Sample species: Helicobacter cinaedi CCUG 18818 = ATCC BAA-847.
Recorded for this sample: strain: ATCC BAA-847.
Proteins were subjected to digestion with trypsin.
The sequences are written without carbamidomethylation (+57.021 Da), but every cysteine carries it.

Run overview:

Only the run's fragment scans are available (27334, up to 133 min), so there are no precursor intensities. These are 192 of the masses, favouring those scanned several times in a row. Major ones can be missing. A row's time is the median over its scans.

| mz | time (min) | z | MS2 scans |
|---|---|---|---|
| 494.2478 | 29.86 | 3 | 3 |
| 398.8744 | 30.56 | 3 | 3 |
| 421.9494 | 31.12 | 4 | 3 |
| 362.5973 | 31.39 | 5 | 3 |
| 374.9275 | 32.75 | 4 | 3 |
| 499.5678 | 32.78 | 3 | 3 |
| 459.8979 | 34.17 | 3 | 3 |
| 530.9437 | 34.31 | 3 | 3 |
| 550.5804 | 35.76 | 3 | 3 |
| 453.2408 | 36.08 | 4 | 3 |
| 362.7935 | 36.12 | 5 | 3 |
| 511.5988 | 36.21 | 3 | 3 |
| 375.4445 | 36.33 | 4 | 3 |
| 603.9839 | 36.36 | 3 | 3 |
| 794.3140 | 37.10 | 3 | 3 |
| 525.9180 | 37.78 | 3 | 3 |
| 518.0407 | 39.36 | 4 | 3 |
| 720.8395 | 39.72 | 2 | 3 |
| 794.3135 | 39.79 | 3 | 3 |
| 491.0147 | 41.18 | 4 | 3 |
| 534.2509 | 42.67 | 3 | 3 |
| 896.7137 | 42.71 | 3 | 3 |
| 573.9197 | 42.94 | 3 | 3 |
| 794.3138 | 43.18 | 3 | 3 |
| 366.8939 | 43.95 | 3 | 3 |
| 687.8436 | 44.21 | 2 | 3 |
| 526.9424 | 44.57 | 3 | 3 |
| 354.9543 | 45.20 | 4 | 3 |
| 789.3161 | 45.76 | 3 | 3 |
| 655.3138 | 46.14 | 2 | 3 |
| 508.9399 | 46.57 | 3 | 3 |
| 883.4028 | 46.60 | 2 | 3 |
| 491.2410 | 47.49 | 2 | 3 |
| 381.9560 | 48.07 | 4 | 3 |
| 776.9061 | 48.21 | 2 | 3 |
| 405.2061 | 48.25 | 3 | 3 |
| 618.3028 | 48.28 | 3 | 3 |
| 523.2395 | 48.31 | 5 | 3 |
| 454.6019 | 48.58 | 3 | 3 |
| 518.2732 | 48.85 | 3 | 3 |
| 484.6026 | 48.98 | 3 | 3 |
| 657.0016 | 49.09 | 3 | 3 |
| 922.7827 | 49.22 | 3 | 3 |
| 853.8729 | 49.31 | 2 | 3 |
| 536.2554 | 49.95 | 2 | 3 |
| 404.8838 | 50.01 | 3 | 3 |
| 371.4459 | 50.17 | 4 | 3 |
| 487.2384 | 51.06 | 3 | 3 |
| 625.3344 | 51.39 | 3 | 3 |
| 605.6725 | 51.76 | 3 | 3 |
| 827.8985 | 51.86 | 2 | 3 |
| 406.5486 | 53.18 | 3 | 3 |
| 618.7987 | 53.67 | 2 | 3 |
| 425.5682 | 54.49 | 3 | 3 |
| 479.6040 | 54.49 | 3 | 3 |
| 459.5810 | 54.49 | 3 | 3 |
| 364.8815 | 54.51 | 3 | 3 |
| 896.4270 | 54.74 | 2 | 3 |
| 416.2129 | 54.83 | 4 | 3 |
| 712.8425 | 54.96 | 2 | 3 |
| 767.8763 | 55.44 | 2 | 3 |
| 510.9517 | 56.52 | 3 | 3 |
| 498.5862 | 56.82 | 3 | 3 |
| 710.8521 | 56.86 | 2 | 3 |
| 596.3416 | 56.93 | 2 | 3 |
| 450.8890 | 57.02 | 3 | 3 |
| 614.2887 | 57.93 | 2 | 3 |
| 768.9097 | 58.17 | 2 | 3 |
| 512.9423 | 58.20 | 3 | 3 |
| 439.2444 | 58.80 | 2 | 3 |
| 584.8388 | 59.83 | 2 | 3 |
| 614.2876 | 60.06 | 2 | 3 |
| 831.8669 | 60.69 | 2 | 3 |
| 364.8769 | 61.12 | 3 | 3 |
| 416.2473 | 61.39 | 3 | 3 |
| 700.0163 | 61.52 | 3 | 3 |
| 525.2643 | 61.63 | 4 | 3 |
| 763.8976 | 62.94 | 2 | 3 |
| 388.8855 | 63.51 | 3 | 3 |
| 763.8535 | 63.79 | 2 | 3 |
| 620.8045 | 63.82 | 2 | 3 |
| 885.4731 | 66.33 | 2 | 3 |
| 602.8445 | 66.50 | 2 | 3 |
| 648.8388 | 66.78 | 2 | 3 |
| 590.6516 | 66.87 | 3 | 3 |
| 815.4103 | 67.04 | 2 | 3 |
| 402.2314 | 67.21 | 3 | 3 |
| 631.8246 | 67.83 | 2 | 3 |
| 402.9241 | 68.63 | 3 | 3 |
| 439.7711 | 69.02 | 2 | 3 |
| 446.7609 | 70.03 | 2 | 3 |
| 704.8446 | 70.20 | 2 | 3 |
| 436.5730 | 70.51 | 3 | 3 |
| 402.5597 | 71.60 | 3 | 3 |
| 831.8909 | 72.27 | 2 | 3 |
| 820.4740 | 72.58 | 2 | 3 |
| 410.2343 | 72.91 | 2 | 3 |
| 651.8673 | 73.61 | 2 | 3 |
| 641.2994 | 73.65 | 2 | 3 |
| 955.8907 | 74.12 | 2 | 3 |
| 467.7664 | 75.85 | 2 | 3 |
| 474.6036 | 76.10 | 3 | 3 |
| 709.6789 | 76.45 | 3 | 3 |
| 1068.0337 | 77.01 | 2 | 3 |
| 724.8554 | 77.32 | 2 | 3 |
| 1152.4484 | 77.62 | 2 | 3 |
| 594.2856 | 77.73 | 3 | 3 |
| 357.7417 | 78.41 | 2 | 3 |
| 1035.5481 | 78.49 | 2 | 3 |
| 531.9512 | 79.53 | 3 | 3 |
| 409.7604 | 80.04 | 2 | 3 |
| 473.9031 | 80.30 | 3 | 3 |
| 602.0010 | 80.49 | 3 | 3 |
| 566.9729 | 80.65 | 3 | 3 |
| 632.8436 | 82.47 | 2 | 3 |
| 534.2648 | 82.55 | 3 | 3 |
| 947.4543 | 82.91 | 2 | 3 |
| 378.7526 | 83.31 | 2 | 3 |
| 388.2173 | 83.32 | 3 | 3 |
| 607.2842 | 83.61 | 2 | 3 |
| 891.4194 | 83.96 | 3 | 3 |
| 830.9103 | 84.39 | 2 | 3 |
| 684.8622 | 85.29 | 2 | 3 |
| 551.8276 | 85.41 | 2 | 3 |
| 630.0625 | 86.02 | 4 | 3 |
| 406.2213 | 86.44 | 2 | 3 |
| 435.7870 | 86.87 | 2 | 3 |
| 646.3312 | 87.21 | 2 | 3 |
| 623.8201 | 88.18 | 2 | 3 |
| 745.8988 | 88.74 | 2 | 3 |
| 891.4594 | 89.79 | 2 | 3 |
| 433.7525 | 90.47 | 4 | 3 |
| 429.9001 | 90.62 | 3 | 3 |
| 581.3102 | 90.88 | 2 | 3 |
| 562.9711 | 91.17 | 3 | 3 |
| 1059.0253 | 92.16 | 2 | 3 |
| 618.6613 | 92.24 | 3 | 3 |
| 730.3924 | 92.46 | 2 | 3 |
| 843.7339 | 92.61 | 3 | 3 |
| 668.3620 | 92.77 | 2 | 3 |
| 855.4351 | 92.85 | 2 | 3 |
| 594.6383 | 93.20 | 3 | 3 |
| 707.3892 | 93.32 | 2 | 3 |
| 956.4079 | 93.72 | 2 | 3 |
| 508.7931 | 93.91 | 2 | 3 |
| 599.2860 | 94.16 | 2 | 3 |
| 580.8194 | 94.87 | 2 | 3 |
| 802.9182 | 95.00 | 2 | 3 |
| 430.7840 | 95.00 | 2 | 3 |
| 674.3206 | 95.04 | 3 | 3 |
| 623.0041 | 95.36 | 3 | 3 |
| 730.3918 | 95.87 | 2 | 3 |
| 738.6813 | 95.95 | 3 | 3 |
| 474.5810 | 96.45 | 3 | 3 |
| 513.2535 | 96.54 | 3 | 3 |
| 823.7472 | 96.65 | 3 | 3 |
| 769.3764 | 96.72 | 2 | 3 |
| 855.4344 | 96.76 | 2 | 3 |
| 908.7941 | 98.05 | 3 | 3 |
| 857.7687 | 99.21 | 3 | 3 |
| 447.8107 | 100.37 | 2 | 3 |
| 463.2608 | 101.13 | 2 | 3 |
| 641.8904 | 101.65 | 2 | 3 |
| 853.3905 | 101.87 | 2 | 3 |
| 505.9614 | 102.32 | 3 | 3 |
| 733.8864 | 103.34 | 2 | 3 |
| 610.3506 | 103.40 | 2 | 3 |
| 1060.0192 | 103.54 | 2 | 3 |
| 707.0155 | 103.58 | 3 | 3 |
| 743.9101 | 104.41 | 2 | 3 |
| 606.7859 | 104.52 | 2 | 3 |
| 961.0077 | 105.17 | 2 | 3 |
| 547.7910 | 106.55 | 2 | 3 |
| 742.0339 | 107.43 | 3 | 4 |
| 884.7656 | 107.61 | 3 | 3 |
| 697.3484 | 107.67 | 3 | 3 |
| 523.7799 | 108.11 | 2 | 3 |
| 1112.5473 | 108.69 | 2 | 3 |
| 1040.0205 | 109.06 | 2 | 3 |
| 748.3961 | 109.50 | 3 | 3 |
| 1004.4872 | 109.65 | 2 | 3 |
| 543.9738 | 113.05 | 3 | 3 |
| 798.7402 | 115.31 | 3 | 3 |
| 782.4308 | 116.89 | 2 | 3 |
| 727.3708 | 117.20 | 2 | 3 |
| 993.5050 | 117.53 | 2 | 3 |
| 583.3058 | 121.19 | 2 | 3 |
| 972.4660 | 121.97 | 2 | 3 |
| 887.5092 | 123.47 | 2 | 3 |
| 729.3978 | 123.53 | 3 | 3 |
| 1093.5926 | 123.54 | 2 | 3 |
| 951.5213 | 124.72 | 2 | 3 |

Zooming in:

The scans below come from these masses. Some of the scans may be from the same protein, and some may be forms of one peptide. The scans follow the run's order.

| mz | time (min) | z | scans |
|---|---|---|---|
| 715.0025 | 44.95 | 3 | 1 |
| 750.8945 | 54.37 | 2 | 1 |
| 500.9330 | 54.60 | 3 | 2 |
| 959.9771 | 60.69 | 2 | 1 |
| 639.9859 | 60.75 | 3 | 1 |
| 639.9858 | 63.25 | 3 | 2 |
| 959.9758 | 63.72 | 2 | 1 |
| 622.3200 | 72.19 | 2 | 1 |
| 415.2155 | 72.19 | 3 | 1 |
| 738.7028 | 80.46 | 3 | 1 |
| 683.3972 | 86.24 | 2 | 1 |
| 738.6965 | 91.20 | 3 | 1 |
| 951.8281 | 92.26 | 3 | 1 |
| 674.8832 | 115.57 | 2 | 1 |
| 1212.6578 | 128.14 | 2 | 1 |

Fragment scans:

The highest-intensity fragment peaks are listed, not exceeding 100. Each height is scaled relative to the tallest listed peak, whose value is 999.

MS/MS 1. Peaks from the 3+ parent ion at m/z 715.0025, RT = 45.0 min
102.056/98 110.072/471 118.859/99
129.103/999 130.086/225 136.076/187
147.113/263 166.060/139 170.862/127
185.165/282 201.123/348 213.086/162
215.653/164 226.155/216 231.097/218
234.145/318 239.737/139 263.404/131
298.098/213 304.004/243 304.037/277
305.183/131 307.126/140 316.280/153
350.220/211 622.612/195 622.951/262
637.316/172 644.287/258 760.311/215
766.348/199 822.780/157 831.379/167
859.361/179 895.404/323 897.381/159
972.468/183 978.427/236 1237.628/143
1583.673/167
Interpreted peaks:
  147.11 y1+ +K
  234.15 y2+ +S
  305.18 y3+ +A
  637.32 y7+
  895.40 y9+ +EE
  350.22 b3+ +IVH
  972.47 b8+
  129.10 y1-H2O+
  130.09 y1-NH3+
  185.17 a2+
  102.06 imm. E
  110.07 imm. H
  136.08 imm. Y
Potential peptides:
* IVHCADYIKM[+15.9949]EESASSASK at M+1, 0.99
Protein: Phosphate acyltransferase (plsX, A0AAI8QHS0)

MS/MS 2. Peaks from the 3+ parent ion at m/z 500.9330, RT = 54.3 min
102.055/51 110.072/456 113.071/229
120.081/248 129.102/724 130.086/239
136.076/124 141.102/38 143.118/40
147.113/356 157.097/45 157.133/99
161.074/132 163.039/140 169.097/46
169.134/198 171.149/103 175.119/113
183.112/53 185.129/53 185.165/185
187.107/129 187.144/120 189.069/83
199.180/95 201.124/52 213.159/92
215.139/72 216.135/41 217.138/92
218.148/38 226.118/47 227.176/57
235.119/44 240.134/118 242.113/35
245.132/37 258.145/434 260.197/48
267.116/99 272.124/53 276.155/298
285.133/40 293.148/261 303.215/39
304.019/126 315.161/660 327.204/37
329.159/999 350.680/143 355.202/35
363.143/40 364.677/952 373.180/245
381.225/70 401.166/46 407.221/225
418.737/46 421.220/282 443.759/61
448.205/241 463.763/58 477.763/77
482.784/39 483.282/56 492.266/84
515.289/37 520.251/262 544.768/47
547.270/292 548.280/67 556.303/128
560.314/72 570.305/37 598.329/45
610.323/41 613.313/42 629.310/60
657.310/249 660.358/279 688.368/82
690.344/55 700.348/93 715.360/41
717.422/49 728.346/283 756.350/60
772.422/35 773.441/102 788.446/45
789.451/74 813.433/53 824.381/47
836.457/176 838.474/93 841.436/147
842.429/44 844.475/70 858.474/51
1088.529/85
Interpreted peaks:
  147.11 y1+ +K
  276.16 y2+ +E
  448.21 y4+ +GD
  547.27 y5+ +V
  660.36 y6+ +I
  773.44 y7+ +I
  844.48 y8+ +A
  373.18 b3+ +TRD
  520.25 b4+ +F
  657.31 b5+ +H
  329.16 b5++
  728.35 b6+ +A
  364.68 b6++
  841.44 b7+ +I
  421.22 b7++
  477.76 b8++ +I
  613.31 b11++ +VGD
  129.10 y1-H2O+
  130.09 y1-NH3+
  258.15 y2-H2O+
  629.31 a5+
  700.35 a6+
  813.43 a7+
  157.10 int(VG)
  157.13 int(AI-CO)
  185.13 int(AI)
  185.17 int(IV-CO)
  199.18 int(II-CO)
  213.16 int(IV)
  227.18 int(II)
  272.12 int(VGD)
  285.13 int(FH)
  401.17 int(VGDE)
  102.06 imm. E
  110.07 imm. H
  120.08 imm. F
Potential peptides:
* TRDFHAIIVGDEK, 0.99
Protein: Phosphate acyltransferase (plsX, A0AAI8QHS0)

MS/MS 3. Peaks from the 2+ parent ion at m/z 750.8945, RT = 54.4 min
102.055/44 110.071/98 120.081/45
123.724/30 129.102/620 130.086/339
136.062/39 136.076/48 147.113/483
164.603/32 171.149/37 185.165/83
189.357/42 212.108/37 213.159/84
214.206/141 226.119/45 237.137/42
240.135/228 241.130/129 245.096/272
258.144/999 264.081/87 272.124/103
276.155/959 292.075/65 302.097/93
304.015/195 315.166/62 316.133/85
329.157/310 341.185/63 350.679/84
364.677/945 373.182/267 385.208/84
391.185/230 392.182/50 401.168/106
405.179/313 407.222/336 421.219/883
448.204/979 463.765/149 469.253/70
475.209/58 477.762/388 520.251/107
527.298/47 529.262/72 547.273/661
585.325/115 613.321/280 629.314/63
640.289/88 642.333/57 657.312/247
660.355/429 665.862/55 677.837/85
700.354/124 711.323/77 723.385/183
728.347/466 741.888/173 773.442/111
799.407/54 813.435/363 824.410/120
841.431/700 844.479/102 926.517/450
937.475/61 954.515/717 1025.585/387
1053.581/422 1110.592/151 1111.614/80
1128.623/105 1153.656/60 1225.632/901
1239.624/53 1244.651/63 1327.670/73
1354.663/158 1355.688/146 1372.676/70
Same neutral mass as scan 2, in a different charge state and at about the same time. The peaks in common include scan 2's b11++, y1+, y2+, y4+, y5+, y6+, y7+ and y8+.
Interpreted peaks:
  147.11 y1+ +K
  276.16 y2+ +E
  391.19 y3+ +D
  448.20 y4+ +G
  547.27 y5+ +V
  660.36 y6+ +I
  773.44 y7+ +I
  844.48 y8+ +A
  373.18 b3+ +TRD
  520.25 b4+ +F
  657.31 b5+ +H
  728.35 b6+ +A
  364.68 b6++
  841.43 b7+ +I
  421.22 b7++
  954.52 b8+ +I
  477.76 b8++
  1053.58 b9+ +V
  527.30 b9++
  1225.63 b11+ +GD
  613.32 b11++
  1354.66 b12+ +E
  677.84 b12++
  129.10 y1-H2O+
  130.09 y1-NH3+
  258.14 y2-H2O+
  529.26 y5-H2O+
  241.13 b2-NH3+
  640.29 b5-NH3+
  711.32 b6-NH3+
  824.41 b7-NH3+
  469.25 b8-NH3++
  629.31 a5+
  700.35 a6+
  813.44 a7+
  926.52 a8+
  1025.59 a9+
  741.89 p-H2O++
  185.17 int(IV-CO)
  213.16 int(IV)
  272.12 int(VGD)
  302.10 int(GDE)
  385.21 int(IVGD)
  401.17 int(VGDE)
  102.06 imm. E
  110.07 imm. H
  120.08 imm. F
Potential peptides:
* TRDFHAIIVGDEK, 0.99
Protein: Phosphate acyltransferase (plsX, A0AAI8QHS0)

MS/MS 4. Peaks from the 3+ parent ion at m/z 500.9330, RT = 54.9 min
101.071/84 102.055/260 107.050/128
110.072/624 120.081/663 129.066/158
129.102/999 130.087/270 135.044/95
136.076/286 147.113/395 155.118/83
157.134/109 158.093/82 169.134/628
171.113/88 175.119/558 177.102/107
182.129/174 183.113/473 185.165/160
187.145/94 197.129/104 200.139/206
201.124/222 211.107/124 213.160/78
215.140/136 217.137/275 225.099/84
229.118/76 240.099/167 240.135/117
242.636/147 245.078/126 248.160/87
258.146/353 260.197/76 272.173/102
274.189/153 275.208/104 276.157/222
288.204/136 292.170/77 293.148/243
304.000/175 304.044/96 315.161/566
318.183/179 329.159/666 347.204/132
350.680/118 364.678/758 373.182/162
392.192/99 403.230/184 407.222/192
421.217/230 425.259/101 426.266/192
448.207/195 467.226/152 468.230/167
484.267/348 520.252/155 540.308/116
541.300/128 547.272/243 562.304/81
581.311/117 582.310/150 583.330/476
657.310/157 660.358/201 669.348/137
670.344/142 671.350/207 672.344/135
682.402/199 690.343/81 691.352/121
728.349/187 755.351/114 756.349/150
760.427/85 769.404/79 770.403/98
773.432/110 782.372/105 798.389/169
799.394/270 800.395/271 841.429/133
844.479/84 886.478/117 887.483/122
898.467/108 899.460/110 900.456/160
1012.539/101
Same precursor as scan 2. Shared peaks include scan 2's b7+, b7++, y1+, y2+, y4+, y5+, y6+ and y8+.
Interpreted peaks:
  147.11 y1+ +K
  276.16 y2+ +E
  448.21 y4+ +GD
  547.27 y5+ +V
  660.36 y6+ +I
  844.48 y8+ +AI
  373.18 b3+ +TRD
  520.25 b4+ +F
  657.31 b5+ +H
  329.16 b5++
  728.35 b6+ +A
  364.68 b6++
  841.43 b7+ +I
  421.22 b7++
  129.10 y1-H2O+
  130.09 y1-NH3+
  258.15 y2-H2O+
  102.06 imm. E
  110.07 imm. H
  120.08 imm. F
Potential peptides:
* TRDFHAIIVGDEK, 0.99
Protein: Phosphate acyltransferase (plsX, A0AAI8QHS0)

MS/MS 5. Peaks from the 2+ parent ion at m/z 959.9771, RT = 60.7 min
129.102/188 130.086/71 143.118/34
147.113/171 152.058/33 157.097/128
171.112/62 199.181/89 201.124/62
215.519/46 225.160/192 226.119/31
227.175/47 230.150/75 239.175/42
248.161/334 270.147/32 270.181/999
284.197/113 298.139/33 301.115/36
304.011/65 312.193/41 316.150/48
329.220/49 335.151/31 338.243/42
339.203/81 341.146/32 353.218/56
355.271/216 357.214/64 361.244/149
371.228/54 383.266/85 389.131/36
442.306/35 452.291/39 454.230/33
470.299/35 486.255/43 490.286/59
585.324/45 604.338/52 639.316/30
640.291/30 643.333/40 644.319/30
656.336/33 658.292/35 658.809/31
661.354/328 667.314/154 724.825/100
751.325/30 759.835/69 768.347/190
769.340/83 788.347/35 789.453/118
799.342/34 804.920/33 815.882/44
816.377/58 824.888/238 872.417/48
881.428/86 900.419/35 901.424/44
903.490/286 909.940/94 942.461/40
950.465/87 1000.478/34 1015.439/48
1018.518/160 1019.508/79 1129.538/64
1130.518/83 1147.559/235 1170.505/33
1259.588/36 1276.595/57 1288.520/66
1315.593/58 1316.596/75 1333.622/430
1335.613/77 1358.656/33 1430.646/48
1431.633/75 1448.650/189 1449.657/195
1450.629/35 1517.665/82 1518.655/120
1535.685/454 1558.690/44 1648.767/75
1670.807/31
Interpreted peaks:
  147.11 y1+ +K
  248.16 y2+ +T
  361.24 y3+ +L
  490.29 y4+ +E
  661.35 y6+ +GN
  789.45 y7+ +K
  903.49 y8+ +N
  1018.52 y9+ +D
  1147.56 y10+ +E
  1276.60 y11+ +E
  1333.62 y12+ +G
  667.31 y12++
  1448.65 y13+ +N[+0.9840]
  724.83 y13++
  1535.69 y14+ +S
  768.35 y14++
  1648.77 y15+ +L
  824.89 y15++
  881.43 y16++ +L
  909.94 y17++ +G
  157.10 b2+ +VG
  270.18 b3+ +L
  383.27 b4+ +L
  470.30 b5+ +S
  585.32 b6+ +N[+0.9840]
  130.09 y1-NH3+
  230.15 y2-H2O+
  644.32 y6-NH3+
  1129.54 y10-H2O+
  1259.59 y11-NH3+
  1316.60 y12-NH3+
  658.81 y12-NH3++
  1430.65 y13-H2O+
  1431.63 y13-NH3+
  1517.67 y14-H2O+
  1518.66 y14-NH3+
  759.84 y14-NH3++
  815.88 y15-H2O++
  816.38 y15-NH3++
  872.42 y16-H2O++
  901.42 y17-NH3++
  452.29 b5-H2O+
  129.10 a2+
  355.27 a4+
  950.47 p-H2O++
  143.12 int(GL-CO)
  171.11 int(GL)
  199.18 int(LL-CO)
  201.12 int(LS)
  227.18 int(LL)
  284.20 int(GLL)
  298.14 int(LSN[+0.9840]-H2O)
  301.12 int(GNE)
  316.15 int(LSN[+0.9840])
  371.23 int(GLLS)
  389.13 int(SN[+0.9840]GE)
  1449.66 y13+ isotope
Potential peptides:
* VGLLSN[+0.9840]GEEDNKGNELTK at M+1, 0.90
Protein: Phosphate acyltransferase (plsX, A0AAI8QHS0)

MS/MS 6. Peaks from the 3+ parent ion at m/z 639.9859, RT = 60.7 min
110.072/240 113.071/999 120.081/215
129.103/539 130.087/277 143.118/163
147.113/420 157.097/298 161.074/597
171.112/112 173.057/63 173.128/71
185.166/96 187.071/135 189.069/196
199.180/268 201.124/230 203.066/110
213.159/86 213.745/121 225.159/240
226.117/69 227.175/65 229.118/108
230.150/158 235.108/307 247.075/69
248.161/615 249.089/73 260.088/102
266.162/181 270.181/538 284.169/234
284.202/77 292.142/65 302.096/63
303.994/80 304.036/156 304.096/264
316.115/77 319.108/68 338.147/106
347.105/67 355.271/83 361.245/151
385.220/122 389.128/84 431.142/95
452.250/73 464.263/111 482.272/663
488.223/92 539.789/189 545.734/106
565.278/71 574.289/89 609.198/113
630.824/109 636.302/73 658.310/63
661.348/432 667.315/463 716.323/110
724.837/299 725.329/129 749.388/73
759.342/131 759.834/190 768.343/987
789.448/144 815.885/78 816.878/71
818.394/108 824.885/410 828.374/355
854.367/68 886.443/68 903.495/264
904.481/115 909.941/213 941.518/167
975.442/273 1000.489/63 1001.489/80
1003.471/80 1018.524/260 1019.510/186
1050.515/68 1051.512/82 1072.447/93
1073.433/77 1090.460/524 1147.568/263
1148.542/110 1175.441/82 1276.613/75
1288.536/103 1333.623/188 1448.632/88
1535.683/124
Interpreted peaks:
  147.11 y1+ +K
  248.16 y2+ +T
  361.25 y3+ +L
  661.35 y6+ +GNE
  789.45 y7+ +K
  903.50 y8+ +N
  452.25 y8++
  1018.52 y9+ +D
  1147.57 y10+ +E
  574.29 y10++
  1276.61 y11+ +E
  1333.62 y12+ +G
  667.32 y12++
  1448.63 y13+ +N[+0.9840]
  724.84 y13++
  1535.68 y14+ +S
  768.34 y14++
  824.89 y15++ +L
  909.94 y17++ +GL
  157.10 b2+ +VG
  270.18 b3+ +L
  130.09 y1-NH3+
  230.15 y2-H2O+
  1001.49 y9-NH3+
  565.28 y10-H2O++
  658.31 y12-H2O++
  716.32 y13-NH3++
  759.34 y14-H2O++
  759.83 y14-NH3++
  815.89 y15-H2O++
  129.10 a2+
  143.12 int(GL-CO)
  171.11 int(GL)
  173.06 int(N[+0.9840]G)
  173.13 int(LS-CO)
  187.07 int(GE)
  199.18 int(LL-CO)
  201.12 int(LS)
  203.07 int(SN[+0.9840])
  227.18 int(LL)
  260.09 int(SN[+0.9840]G)
  302.10 int(N[+0.9840]GE)
  316.12 int(GEE)
  389.13 int(SN[+0.9840]GE)
  431.14 int(N[+0.9840]GEE)
Potential peptides:
* VGLLSN[+0.9840]GEEDNKGNELTK, 0.99
Protein: Phosphate acyltransferase (plsX, A0AAI8QHS0)

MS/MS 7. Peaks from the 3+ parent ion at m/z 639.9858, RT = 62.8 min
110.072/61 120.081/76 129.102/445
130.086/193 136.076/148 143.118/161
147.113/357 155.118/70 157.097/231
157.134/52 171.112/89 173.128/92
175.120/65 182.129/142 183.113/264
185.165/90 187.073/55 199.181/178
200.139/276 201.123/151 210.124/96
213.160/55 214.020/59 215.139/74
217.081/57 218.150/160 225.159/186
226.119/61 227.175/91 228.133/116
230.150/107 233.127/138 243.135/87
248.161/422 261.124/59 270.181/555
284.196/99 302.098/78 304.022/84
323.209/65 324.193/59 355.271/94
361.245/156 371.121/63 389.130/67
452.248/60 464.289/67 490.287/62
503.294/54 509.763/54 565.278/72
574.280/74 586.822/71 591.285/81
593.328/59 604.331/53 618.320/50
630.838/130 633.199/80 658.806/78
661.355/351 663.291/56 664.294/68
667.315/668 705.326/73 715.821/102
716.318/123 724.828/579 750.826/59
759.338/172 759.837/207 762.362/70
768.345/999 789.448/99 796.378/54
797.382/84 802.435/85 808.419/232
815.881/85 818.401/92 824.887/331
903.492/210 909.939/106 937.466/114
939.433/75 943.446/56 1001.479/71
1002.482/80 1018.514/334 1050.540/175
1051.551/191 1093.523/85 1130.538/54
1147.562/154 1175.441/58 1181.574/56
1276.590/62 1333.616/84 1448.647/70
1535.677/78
Same precursor as scan 6, but 2 min later. Recurring here: that scan's y12+, y12++, y13+, y13++, y14+, y14++, y15++ and y17++.
Interpreted peaks:
  147.11 y1+ +K
  248.16 y2+ +T
  361.25 y3+ +L
  490.29 y4+ +E
  604.33 y5+ +N
  661.36 y6+ +G
  789.45 y7+ +K
  903.49 y8+ +N
  452.25 y8++
  1018.51 y9+ +D
  509.76 y9++
  1147.56 y10+ +E
  574.28 y10++
  1276.59 y11+ +E
  1333.62 y12+ +G
  667.32 y12++
  1448.65 y13+ +N[+0.9840]
  724.83 y13++
  1535.68 y14+ +S
  768.35 y14++
  824.89 y15++ +L
  909.94 y17++ +GL
  157.10 b2+ +VG
  270.18 b3+ +L
  130.09 y1-NH3+
  230.15 y2-H2O+
  1001.48 y9-NH3+
  1130.54 y10-NH3+
  565.28 y10-H2O++
  658.81 y12-NH3++
  715.82 y13-H2O++
  716.32 y13-NH3++
  759.34 y14-H2O++
  759.84 y14-NH3++
  815.88 y15-H2O++
  129.10 a2+
  143.12 int(GL-CO)
  171.11 int(GL)
  173.13 int(LS-CO)
  183.11 int(LS-H2O)
  187.07 int(GE)
  199.18 int(LL-CO)
  201.12 int(LS)
  215.14 int(LT)
  227.18 int(LL)
  243.14 int(EL)
  284.20 int(GLL)
  302.10 int(N[+0.9840]GE)
  389.13 int(SN[+0.9840]GE)
  1002.48 y9-NH3+ isotope
Potential peptides:
* VGLLSN[+0.9840]GEEDNKGNELTK, 0.99
Protein: Phosphate acyltransferase (plsX, A0AAI8QHS0)

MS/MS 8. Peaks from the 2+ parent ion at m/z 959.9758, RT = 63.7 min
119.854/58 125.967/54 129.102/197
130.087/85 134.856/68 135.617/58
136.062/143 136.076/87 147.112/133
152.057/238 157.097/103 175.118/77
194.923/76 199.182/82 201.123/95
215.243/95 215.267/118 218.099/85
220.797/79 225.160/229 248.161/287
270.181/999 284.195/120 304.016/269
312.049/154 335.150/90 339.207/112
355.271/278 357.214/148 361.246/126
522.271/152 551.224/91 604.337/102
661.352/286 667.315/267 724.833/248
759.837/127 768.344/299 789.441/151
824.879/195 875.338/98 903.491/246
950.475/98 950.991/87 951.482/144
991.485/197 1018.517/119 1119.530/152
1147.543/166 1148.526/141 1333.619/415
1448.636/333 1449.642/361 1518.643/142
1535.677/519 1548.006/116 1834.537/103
Interpreted peaks:
  147.11 y1+ +K
  248.16 y2+ +T
  361.25 y3+ +L
  604.34 y5+ +NE
  661.35 y6+ +G
  789.44 y7+ +K
  903.49 y8+ +N
  1018.52 y9+ +D
  1147.54 y10+ +E
  1333.62 y12+ +GE
  667.32 y12++
  1448.64 y13+ +N[+0.9840]
  724.83 y13++
  1535.68 y14+ +S
  768.34 y14++
  824.88 y15++ +L
  157.10 b2+ +VG
  270.18 b3+ +L
  130.09 y1-NH3+
  1518.64 y14-NH3+
  759.84 y14-NH3++
  129.10 a2+
  950.48 p-H2O++
  201.12 int(LS)
  284.20 int(GLL)
  1449.64 y13+ isotope
Potential peptides:
* VGLLSN[+0.9840]GEEDNKGNELTK at M+1, 0.90
Protein: Phosphate acyltransferase (plsX, A0AAI8QHS0)

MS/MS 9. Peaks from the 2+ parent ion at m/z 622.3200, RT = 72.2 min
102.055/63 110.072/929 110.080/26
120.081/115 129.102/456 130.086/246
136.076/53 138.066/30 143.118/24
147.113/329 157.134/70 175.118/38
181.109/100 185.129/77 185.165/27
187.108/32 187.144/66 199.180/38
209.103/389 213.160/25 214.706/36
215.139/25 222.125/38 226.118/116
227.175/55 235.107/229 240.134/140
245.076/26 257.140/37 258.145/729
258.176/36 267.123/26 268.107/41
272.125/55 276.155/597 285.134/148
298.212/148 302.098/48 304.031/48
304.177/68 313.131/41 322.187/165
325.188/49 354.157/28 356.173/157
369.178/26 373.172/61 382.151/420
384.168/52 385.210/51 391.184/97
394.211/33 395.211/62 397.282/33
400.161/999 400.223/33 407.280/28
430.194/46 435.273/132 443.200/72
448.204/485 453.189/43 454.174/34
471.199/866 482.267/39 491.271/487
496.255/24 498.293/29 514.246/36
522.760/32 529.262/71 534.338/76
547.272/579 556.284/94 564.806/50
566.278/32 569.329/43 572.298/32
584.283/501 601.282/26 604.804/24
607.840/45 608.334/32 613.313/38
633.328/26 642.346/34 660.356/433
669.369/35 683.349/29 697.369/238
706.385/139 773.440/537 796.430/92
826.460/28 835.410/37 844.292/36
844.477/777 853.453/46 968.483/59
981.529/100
Against scan 3, this peptide measures about 257.15 Da lighter. The peaks in common include that scan's y1+, y2+, y3+, y4+, y5+, y6+, y7+ and y8+. Moved by the same mass: scan 3's b5+ to 400.16 (b3+ here), b6+ to 471.20 (b4+ here), b7+ to 584.28 (b5+ here), b8+ to 697.37 (b6+ here), b9+ to 796.43 (b7+ here).
Interpreted peaks:
  147.11 y1+ +K
  276.16 y2+ +E
  391.18 y3+ +D
  448.20 y4+ +G
  547.27 y5+ +V
  660.36 y6+ +I
  773.44 y7+ +I
  844.48 y8+ +A
  981.53 y9+ +H
  491.27 y9++
  564.81 y10++ +F
  400.16 b3+ +DFH
  471.20 b4+ +A
  584.28 b5+ +I
  697.37 b6+ +I
  796.43 b7+ +V
  853.45 b8+ +G
  968.48 b9+ +D
  129.10 y1-H2O+
  130.09 y1-NH3+
  258.15 y2-H2O+
  373.17 y3-H2O+
  430.19 y4-H2O+
  529.26 y5-H2O+
  642.35 y6-H2O+
  826.46 y8-H2O+
  482.27 y9-H2O++
  382.15 b3-H2O+
  453.19 b4-H2O+
  235.11 a2+
  443.20 a4+
  556.28 a5+
  669.37 a6+
  613.31 p-H2O++
  157.13 int(AI-CO)
  181.11 int(HA-CO)
  185.13 int(AI)
  185.17 int(IV-CO)
  199.18 int(II-CO)
  209.10 int(HA)
  213.16 int(IV)
  227.18 int(II)
  245.08 int(DE)
  257.14 int(FH-CO)
  272.13 int(VGD)
  285.13 int(FH)
  298.21 int(AII)
  302.10 int(GDE)
  322.19 int(HAI)
  356.17 int(FHA)
  385.21 int(IVGD)
  397.28 int(AIIV)
  435.27 int(HAII)
  102.06 imm. E
  110.07 imm. H
  120.08 imm. F
Potential peptides:
* DFHAIIVGDEK, 0.99
Protein: Phosphate acyltransferase (plsX, A0AAI8QHS0)

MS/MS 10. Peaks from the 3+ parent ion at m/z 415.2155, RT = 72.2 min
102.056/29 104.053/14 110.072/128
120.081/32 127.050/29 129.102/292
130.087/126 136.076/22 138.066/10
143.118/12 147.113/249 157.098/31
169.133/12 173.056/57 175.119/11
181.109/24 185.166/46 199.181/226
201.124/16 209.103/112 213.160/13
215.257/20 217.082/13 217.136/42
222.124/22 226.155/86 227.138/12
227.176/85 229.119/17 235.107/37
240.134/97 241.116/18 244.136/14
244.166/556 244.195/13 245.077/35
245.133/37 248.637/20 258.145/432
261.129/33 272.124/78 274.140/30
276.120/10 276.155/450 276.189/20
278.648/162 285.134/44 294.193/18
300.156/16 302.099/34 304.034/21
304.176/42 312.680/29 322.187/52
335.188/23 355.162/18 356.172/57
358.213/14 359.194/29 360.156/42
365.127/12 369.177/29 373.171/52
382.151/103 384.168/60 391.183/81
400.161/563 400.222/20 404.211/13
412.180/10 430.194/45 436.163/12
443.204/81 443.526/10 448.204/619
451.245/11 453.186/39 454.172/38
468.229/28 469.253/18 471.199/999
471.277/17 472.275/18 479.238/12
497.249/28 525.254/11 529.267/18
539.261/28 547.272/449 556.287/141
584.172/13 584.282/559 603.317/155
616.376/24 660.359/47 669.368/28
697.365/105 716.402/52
Same neutral mass as scan 9, at another charge and at about the same time. Shared peaks include that scan's b5+, b6+, y1+, y2+, y3+, y4+, y5+ and y6+.
Interpreted peaks:
  147.11 y1+ +K
  276.16 y2+ +E
  391.18 y3+ +D
  448.20 y4+ +G
  547.27 y5+ +V
  274.14 y5++
  660.36 y6+ +I
  400.16 b3+ +DFH
  471.20 b4+ +A
  584.28 b5+ +I
  697.37 b6+ +I
  129.10 y1-H2O+
  130.09 y1-NH3+
  258.15 y2-H2O+
  373.17 y3-H2O+
  430.19 y4-H2O+
  529.27 y5-H2O+
  556.29 y10-NH3++
  382.15 b3-H2O+
  453.19 b4-H2O+
  235.11 a2+
  443.20 a4+
  669.37 a6+
  157.10 int(VG)
  173.06 int(GD)
  181.11 int(HA-CO)
  185.17 int(IV-CO)
  209.10 int(HA)
  213.16 int(IV)
  217.08 int(DE-CO)
  245.08 int(DE)
  272.12 int(VGD)
  285.13 int(FH)
  302.10 int(GDE)
  322.19 int(HAI)
  356.17 int(FHA)
  469.25 int(FHAI)
  102.06 imm. E
  110.07 imm. H
  120.08 imm. F
Potential peptides:
* DFHAIIVGDEK, 0.99
Protein: Phosphate acyltransferase (plsX, A0AAI8QHS0)
Likely co-fragmented peptide: LLMIDPK [z=2] - b2+ 227.18, y2+ 244.17, b3+ 358.21, y3+ 359.19, y4+ 472.28, y5+ 603.32, y6+ 716.40

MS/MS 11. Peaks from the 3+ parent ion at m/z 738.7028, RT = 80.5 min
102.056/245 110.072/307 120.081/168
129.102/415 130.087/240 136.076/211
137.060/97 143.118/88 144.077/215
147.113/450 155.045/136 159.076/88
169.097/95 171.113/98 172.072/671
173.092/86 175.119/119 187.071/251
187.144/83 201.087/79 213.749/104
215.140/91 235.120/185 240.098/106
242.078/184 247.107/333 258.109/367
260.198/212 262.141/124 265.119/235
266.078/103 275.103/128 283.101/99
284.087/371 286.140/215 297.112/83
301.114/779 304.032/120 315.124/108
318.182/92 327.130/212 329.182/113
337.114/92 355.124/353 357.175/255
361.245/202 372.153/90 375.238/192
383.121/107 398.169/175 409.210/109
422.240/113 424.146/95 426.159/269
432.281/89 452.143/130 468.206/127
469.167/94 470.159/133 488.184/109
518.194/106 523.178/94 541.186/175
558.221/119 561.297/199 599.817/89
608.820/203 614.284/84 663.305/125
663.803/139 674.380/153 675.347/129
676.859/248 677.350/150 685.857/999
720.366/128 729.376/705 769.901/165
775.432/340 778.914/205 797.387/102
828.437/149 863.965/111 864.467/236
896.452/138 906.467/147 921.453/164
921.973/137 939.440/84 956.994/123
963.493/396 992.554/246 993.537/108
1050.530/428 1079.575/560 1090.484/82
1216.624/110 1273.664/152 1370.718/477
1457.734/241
Interpreted peaks:
  147.11 y1+ +K
  260.20 y2+ +L
  361.25 y3+ +T
  432.28 y4+ +A
  992.55 y10+
  1079.58 y11+ +S
  1216.62 y12+ +H
  608.82 y12++
  1273.66 y13+ +G
  1370.72 y14+ +P
  685.86 y14++
  1457.73 y15+ +S
  729.38 y15++
  778.91 y16++ +V
  828.44 y17++ +V
  863.97 y18++ +A
  956.99 y20++ +AD
  172.07 b2+ +NG
  301.11 b3+ +E
  372.15 b4+ +A
  558.22 b6+ +DA
  129.10 y1-H2O+
  130.09 y1-NH3+
  599.82 y12-H2O++
  676.86 y14-H2O++
  677.35 y14-NH3++
  720.37 y15-H2O++
  769.90 y16-H2O++
  155.05 b2-NH3+
  283.10 b3-H2O+
  284.09 b3-NH3+
  355.12 b4-NH3+
  469.17 b5-H2O+
  470.16 b5-NH3+
  541.19 b6-NH3+
  144.08 a2+
  143.12 int(AV-CO)
  159.08 int(GE-CO)
  171.11 int(AV)
  173.09 int(AT)
  187.07 int(GE)
  187.14 int(TL-CO)
  201.09 int(EA)
  215.14 int(TL)
  240.10 int(GEA-H2O)
  258.11 int(GEA)
  286.14 int(DAV)
  357.18 int(ADAV)
  102.06 imm. E
  110.07 imm. H
  864.47 y18++ isotope
Potential peptides:
* NGEADAVVSPGHSGATMSLATLK at M+1, 0.99
Protein: Phosphate acyltransferase (plsX, A0AAI8QHS0)

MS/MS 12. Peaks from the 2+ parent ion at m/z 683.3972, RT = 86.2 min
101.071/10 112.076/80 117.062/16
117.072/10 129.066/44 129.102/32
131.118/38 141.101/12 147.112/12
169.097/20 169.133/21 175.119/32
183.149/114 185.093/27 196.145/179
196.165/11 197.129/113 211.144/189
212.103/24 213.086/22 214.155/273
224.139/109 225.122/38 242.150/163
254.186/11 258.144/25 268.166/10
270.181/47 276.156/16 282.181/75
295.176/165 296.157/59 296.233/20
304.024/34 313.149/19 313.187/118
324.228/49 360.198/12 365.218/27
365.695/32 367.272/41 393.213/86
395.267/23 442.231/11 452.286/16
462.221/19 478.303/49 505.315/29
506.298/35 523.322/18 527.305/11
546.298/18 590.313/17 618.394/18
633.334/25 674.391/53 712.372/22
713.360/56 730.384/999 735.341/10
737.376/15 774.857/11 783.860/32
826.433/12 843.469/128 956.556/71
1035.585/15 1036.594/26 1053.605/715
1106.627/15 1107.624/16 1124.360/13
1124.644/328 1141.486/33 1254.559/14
Interpreted peaks:
  175.12 y1+ +R
  360.20 y3+ +AN
  546.30 y5+ +SV
  633.33 y6+ +S
  730.38 y7+ +P
  365.70 y7++
  843.47 y8+ +I
  956.56 y9+ +L
  1053.61 y10+ +P
  527.31 y10++
  1124.64 y11+ +A
  242.15 b2+ +QI
  313.19 b3+ +A
  523.32 b5+ +PL
  712.37 y7-H2O+
  713.36 y7-NH3+
  826.43 y8-NH3+
  1035.59 y10-H2O+
  1106.63 y11-H2O+
  1107.62 y11-NH3+
  224.14 b2-H2O+
  225.12 b2-NH3+
  295.18 b3-H2O+
  296.16 b3-NH3+
  393.21 b4-NH3+
  505.32 b5-H2O+
  506.30 b5-NH3+
  618.39 b6-H2O+
  101.07 a1+
  214.16 a2+
  674.39 p-H2O++
  141.10 int(AP-CO)
  169.10 int(AP)
  183.15 int(PL-CO)
  185.09 int(PS)
  211.14 int(PL)
  258.14 int(SVA)
  282.18 int(IAP)
  324.23 int(PLI)
  395.27 int(IAPL)
  442.23 int(PSSVA)
Potential peptides:
* QIAPLIPSSVANR, 0.99
Protein: Phosphate acyltransferase (plsX, A0AAI8QHS0)

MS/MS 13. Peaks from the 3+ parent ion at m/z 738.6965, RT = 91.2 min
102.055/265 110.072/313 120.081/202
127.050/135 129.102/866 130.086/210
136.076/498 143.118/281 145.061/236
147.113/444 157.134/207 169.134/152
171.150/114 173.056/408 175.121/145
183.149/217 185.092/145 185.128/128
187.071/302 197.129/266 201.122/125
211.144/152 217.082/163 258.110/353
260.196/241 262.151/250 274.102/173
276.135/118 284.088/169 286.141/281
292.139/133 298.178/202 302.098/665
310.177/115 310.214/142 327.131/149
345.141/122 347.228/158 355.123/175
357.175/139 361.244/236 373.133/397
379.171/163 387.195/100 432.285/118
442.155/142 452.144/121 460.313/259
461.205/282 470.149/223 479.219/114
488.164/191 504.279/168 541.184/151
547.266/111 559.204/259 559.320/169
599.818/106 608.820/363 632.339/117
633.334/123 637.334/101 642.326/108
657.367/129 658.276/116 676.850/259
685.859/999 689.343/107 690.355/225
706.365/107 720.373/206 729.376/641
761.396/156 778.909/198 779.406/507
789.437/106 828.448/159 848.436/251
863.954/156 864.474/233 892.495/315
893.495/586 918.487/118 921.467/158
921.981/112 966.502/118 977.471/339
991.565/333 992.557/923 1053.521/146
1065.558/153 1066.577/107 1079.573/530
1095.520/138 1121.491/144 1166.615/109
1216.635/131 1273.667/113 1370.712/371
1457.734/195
Interpreted peaks:
  147.11 y1+ +K
  260.20 y2+ +L
  361.24 y3+ +T
  432.29 y4+ +A
  864.47 y8+
  992.56 y10+ +GA
  1079.57 y11+ +S
  1216.64 y12+ +H
  608.82 y12++
  1273.67 y13+ +G
  637.33 y13++
  1370.71 y14+ +P
  685.86 y14++
  1457.73 y15+ +S
  729.38 y15++
  778.91 y16++ +V
  828.45 y17++ +V
  863.95 y18++ +A
  921.47 y19++ +D
  173.06 b2+ +N[+0.9840]G
  302.10 b3+ +E
  373.13 b4+ +A
  488.16 b5+ +D
  559.20 b6+ +A
  658.28 b7+ +V
  129.10 y1-H2O+
  130.09 y1-NH3+
  918.49 y9-NH3+
  599.82 y12-H2O++
  676.85 y14-H2O++
  720.37 y15-H2O++
  284.09 b3-H2O+
  355.12 b4-H2O+
  470.15 b5-H2O+
  541.18 b6-H2O+
  145.06 a2+
  274.10 a3+
  345.14 a4+
  157.13 int(LA-CO)
  185.09 int(SP)
  185.13 int(LA)
  187.07 int(GE)
  201.12 int(SL)
  258.11 int(GEA)
  286.14 int(DAV)
  292.14 int(PGH)
  357.18 int(ADAV)
  379.17 int(SPGH)
  102.06 imm. E
  110.07 imm. H
Potential peptides:
* N[+0.9840]GEADAVVSPGHSGATMSLATLK, 0.98
Protein: Phosphate acyltransferase (plsX, A0AAI8QHS0)

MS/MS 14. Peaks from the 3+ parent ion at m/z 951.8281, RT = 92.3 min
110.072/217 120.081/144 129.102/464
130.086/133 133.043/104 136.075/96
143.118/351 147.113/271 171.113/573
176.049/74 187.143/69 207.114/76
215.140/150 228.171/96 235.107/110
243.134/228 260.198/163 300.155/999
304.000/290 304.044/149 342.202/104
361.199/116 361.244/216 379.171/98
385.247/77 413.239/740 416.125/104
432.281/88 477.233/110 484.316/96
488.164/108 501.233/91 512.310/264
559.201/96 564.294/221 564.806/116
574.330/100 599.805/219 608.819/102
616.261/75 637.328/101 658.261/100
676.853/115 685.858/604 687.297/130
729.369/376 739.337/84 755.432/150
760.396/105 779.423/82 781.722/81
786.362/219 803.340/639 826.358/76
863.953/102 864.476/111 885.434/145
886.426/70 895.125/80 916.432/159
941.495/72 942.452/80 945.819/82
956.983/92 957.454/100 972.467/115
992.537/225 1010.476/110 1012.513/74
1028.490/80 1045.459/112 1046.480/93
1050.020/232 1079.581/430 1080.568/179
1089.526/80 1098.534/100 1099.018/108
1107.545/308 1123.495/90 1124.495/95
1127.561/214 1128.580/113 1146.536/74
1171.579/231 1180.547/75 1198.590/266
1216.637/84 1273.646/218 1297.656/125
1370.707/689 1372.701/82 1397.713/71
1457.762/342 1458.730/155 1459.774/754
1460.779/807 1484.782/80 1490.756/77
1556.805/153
Relative to scan 13, the neutral mass is about 639.39 Da heavier. Shared peaks include that scan's y12++, y13+, y13++, y14+, y14++, y15+, y15++ and y18++. Shifted by that mass: scan 13's b3+ to 941.50 (b9+ here), b4+ to 1012.51 (b10+ here), b5+ to 1127.56 (b11+ here), b6+ to 1198.59 (b12+ here), b7+ to 1297.66 (b13+ here).
Interpreted peaks:
  147.11 y1+ +K
  260.20 y2+ +L
  361.24 y3+ +T
  432.28 y4+ +A
  864.48 y8+
  992.54 y10+ +GA
  1079.58 y11+ +S
  1216.64 y12+ +H
  608.82 y12++
  1273.65 y13+ +G
  637.33 y13++
  1370.71 y14+ +P
  685.86 y14++
  1457.76 y15+ +S
  729.37 y15++
  1556.81 y16+ +V
  863.95 y18++ +AV
  956.98 y20++ +AD
  1050.02 y22++ +GE
  1107.55 y23++ +N[+0.9840]
  1171.58 y24++ +K
  895.13 y27+++ +ELV
  171.11 b2+ +AV
  300.16 b3+ +E
  413.24 b4+ +L
  512.31 b5+ +V
  755.43 b7+ +KN[+0.9840]
  941.50 b9+ +GE
  1012.51 b10+ +A
  1127.56 b11+ +D
  564.29 b11++
  1198.59 b12+ +A
  599.81 b12++
  1297.66 b13+ +V
  129.10 y1-H2O+
  130.09 y1-NH3+
  676.85 y14-H2O++
  1098.53 y23-H2O++
  1099.02 y23-NH3++
  1146.54 b24-NH3++
  143.12 a2+
  385.25 a4+
  484.32 a5+
  945.82 p-H2O+++
  187.14 int(TL-CO)
  215.14 int(TL)
  228.17 int(VK)
  243.13 int(EL)
  342.20 int(VEL)
  379.17 int(SPGH)
  110.07 imm. H
Potential peptides:
* AVELVKN[+0.9840]GEADAVVSPGHSGATMSLATLK, 0.99
Protein: Phosphate acyltransferase (plsX, A0AAI8QHS0)

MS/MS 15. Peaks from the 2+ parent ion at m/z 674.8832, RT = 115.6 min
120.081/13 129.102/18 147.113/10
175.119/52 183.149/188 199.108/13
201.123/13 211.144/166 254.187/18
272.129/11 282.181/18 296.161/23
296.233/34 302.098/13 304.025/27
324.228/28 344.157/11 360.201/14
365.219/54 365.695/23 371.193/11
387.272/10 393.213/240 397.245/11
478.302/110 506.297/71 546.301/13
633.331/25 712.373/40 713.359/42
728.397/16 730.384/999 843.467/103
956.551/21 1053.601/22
Compared with scan 12, this peptide measures about 17.03 Da lighter. The peaks in common include scan 12's y3+, y5+, y6+, y7+, y7++, y8+, y9+ and y10+. Moved by the same mass: that scan's b3+ to 296.16, b5+ to 506.30.
Interpreted peaks:
  175.12 y1+ +R
  360.20 y3+ +AN
  546.30 y5+ +SV
  633.33 y6+ +S
  730.38 y7+ +P
  365.70 y7++
  843.47 y8+ +I
  956.55 y9+ +L
  1053.60 y10+ +P
  296.16 b3+ +[-17.0265]-QIA
  393.21 b4+ +P
  506.30 b5+ +L
  712.37 y7-H2O+
  713.36 y7-NH3+
  365.22 a4+
  478.30 a5+
  183.15 int(PL-CO)
  211.14 int(PL)
  282.18 int(IAP)
  324.23 int(PLI)
  371.19 int(PSSV)
Potential peptides:
* [-17.0265]-QIAPLIPSSVANR, 0.99
Protein: Phosphate acyltransferase (plsX, A0AAI8QHS0)

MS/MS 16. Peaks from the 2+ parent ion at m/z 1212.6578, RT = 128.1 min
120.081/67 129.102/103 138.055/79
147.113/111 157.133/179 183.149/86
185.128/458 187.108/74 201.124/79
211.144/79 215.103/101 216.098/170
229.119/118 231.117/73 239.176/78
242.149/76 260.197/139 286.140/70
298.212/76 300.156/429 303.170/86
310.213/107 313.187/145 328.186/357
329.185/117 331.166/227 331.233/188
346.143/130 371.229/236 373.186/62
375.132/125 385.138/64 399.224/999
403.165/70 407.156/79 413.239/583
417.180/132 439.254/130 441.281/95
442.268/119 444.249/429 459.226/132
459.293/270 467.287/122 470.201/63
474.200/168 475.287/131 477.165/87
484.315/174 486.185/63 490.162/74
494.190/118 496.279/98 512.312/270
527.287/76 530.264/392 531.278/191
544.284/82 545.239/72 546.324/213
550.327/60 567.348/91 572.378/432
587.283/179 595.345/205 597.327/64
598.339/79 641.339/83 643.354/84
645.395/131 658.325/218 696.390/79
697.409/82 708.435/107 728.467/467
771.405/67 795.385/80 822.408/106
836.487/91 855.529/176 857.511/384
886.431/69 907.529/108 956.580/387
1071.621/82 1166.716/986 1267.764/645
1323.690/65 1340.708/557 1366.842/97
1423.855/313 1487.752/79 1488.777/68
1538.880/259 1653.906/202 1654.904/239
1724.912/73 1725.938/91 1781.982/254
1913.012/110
Interpreted peaks:
  147.11 y1+ +K
  260.20 y2+ +L
  331.23 y3+ +A
  459.29 y4+ +Q
  572.38 y5+ +I
  728.47 y7+ +GV
  857.51 y8+ +E
  956.58 y9+ +V
  1166.72 y11+ +PI
  1267.76 y12+ +T
  1366.84 y13+ +V
  1423.86 y14+ +G
  1538.88 y15+ +N[+0.9840]
  1653.91 y16+ +D
  1781.98 y18+ +GA
  1913.01 y19+ +M
  185.13 b2+ +IA
  298.21 b3+ +I
  413.24 b4+ +D
  512.31 b5+ +V
  643.35 b6+ +M
  771.41 b8+ +GA
  886.43 b9+ +D
  129.10 y1-H2O+
  441.28 y4-H2O+
  442.27 y4-NH3+
  157.13 a2+
  484.32 a5+
  183.15 int(PI-CO)
  187.11 int(DV-CO)
  201.12 int(VT)
  211.14 int(PI)
  215.10 int(DV)
  229.12 int(ID)
  231.12 int(VM)
  242.15 int(IQ)
  286.14 int(VEG)
  300.16 int(AID)
  310.21 int(PIV)
  313.19 int(IQA)
  328.19 int(IDV)
  346.14 int(DVM)
  375.13 int(MGAD)
  399.22 int(AIDV)
  403.17 int(DVMG)
  439.25 int(PIVE)
  459.23 int(IDVM)
  496.28 int(PIVEG)
  595.35 int(PIVEGV)
  1654.90 y16+ isotope
Potential peptides:
* IAIDVMGADN[+0.9840]GVTPIVEGVIQALK, 0.99
Protein: Phosphate acyltransferase (plsX, A0AAI8QHS0)

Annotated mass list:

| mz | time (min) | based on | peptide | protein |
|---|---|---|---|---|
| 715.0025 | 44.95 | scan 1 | IVHCADYIKM[+15.9949]EESASSASK at M+1 | plsX |
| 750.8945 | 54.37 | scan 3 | TRDFHAIIVGDEK | plsX |
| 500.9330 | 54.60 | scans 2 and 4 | TRDFHAIIVGDEK | plsX |
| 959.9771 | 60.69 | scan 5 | VGLLSN[+0.9840]GEEDNKGNELTK at M+1 | plsX |
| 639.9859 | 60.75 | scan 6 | VGLLSN[+0.9840]GEEDNKGNELTK | plsX |
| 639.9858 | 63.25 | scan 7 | VGLLSN[+0.9840]GEEDNKGNELTK | plsX |
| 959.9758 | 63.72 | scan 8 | VGLLSN[+0.9840]GEEDNKGNELTK at M+1 | plsX |
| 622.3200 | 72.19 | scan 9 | DFHAIIVGDEK | plsX |
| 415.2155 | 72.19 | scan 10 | DFHAIIVGDEK | plsX |
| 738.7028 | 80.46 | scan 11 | NGEADAVVSPGHSGATMSLATLK at M+1 | plsX |
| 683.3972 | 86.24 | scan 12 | QIAPLIPSSVANR | plsX |
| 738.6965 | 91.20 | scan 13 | N[+0.9840]GEADAVVSPGHSGATMSLATLK | plsX |
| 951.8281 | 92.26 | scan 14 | AVELVKN[+0.9840]GEADAVVSPGHSGATMSLATLK | plsX |
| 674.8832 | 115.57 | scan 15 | [-17.0265]-QIAPLIPSSVANR | plsX |
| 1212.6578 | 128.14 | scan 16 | IAIDVMGADN[+0.9840]GVTPIVEGVIQALK | plsX |

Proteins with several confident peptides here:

- Scans 1, 2, 3, 4, 5, 6, 7, 8, 9, 10, 11, 12, 13, 14, 15 and 16: 8 peptides of Phosphate acyltransferase (plsX, A0AAI8QHS0). These scans cover residues 4-53, 56-74, 83-111 and 173-190 of its 334 residues.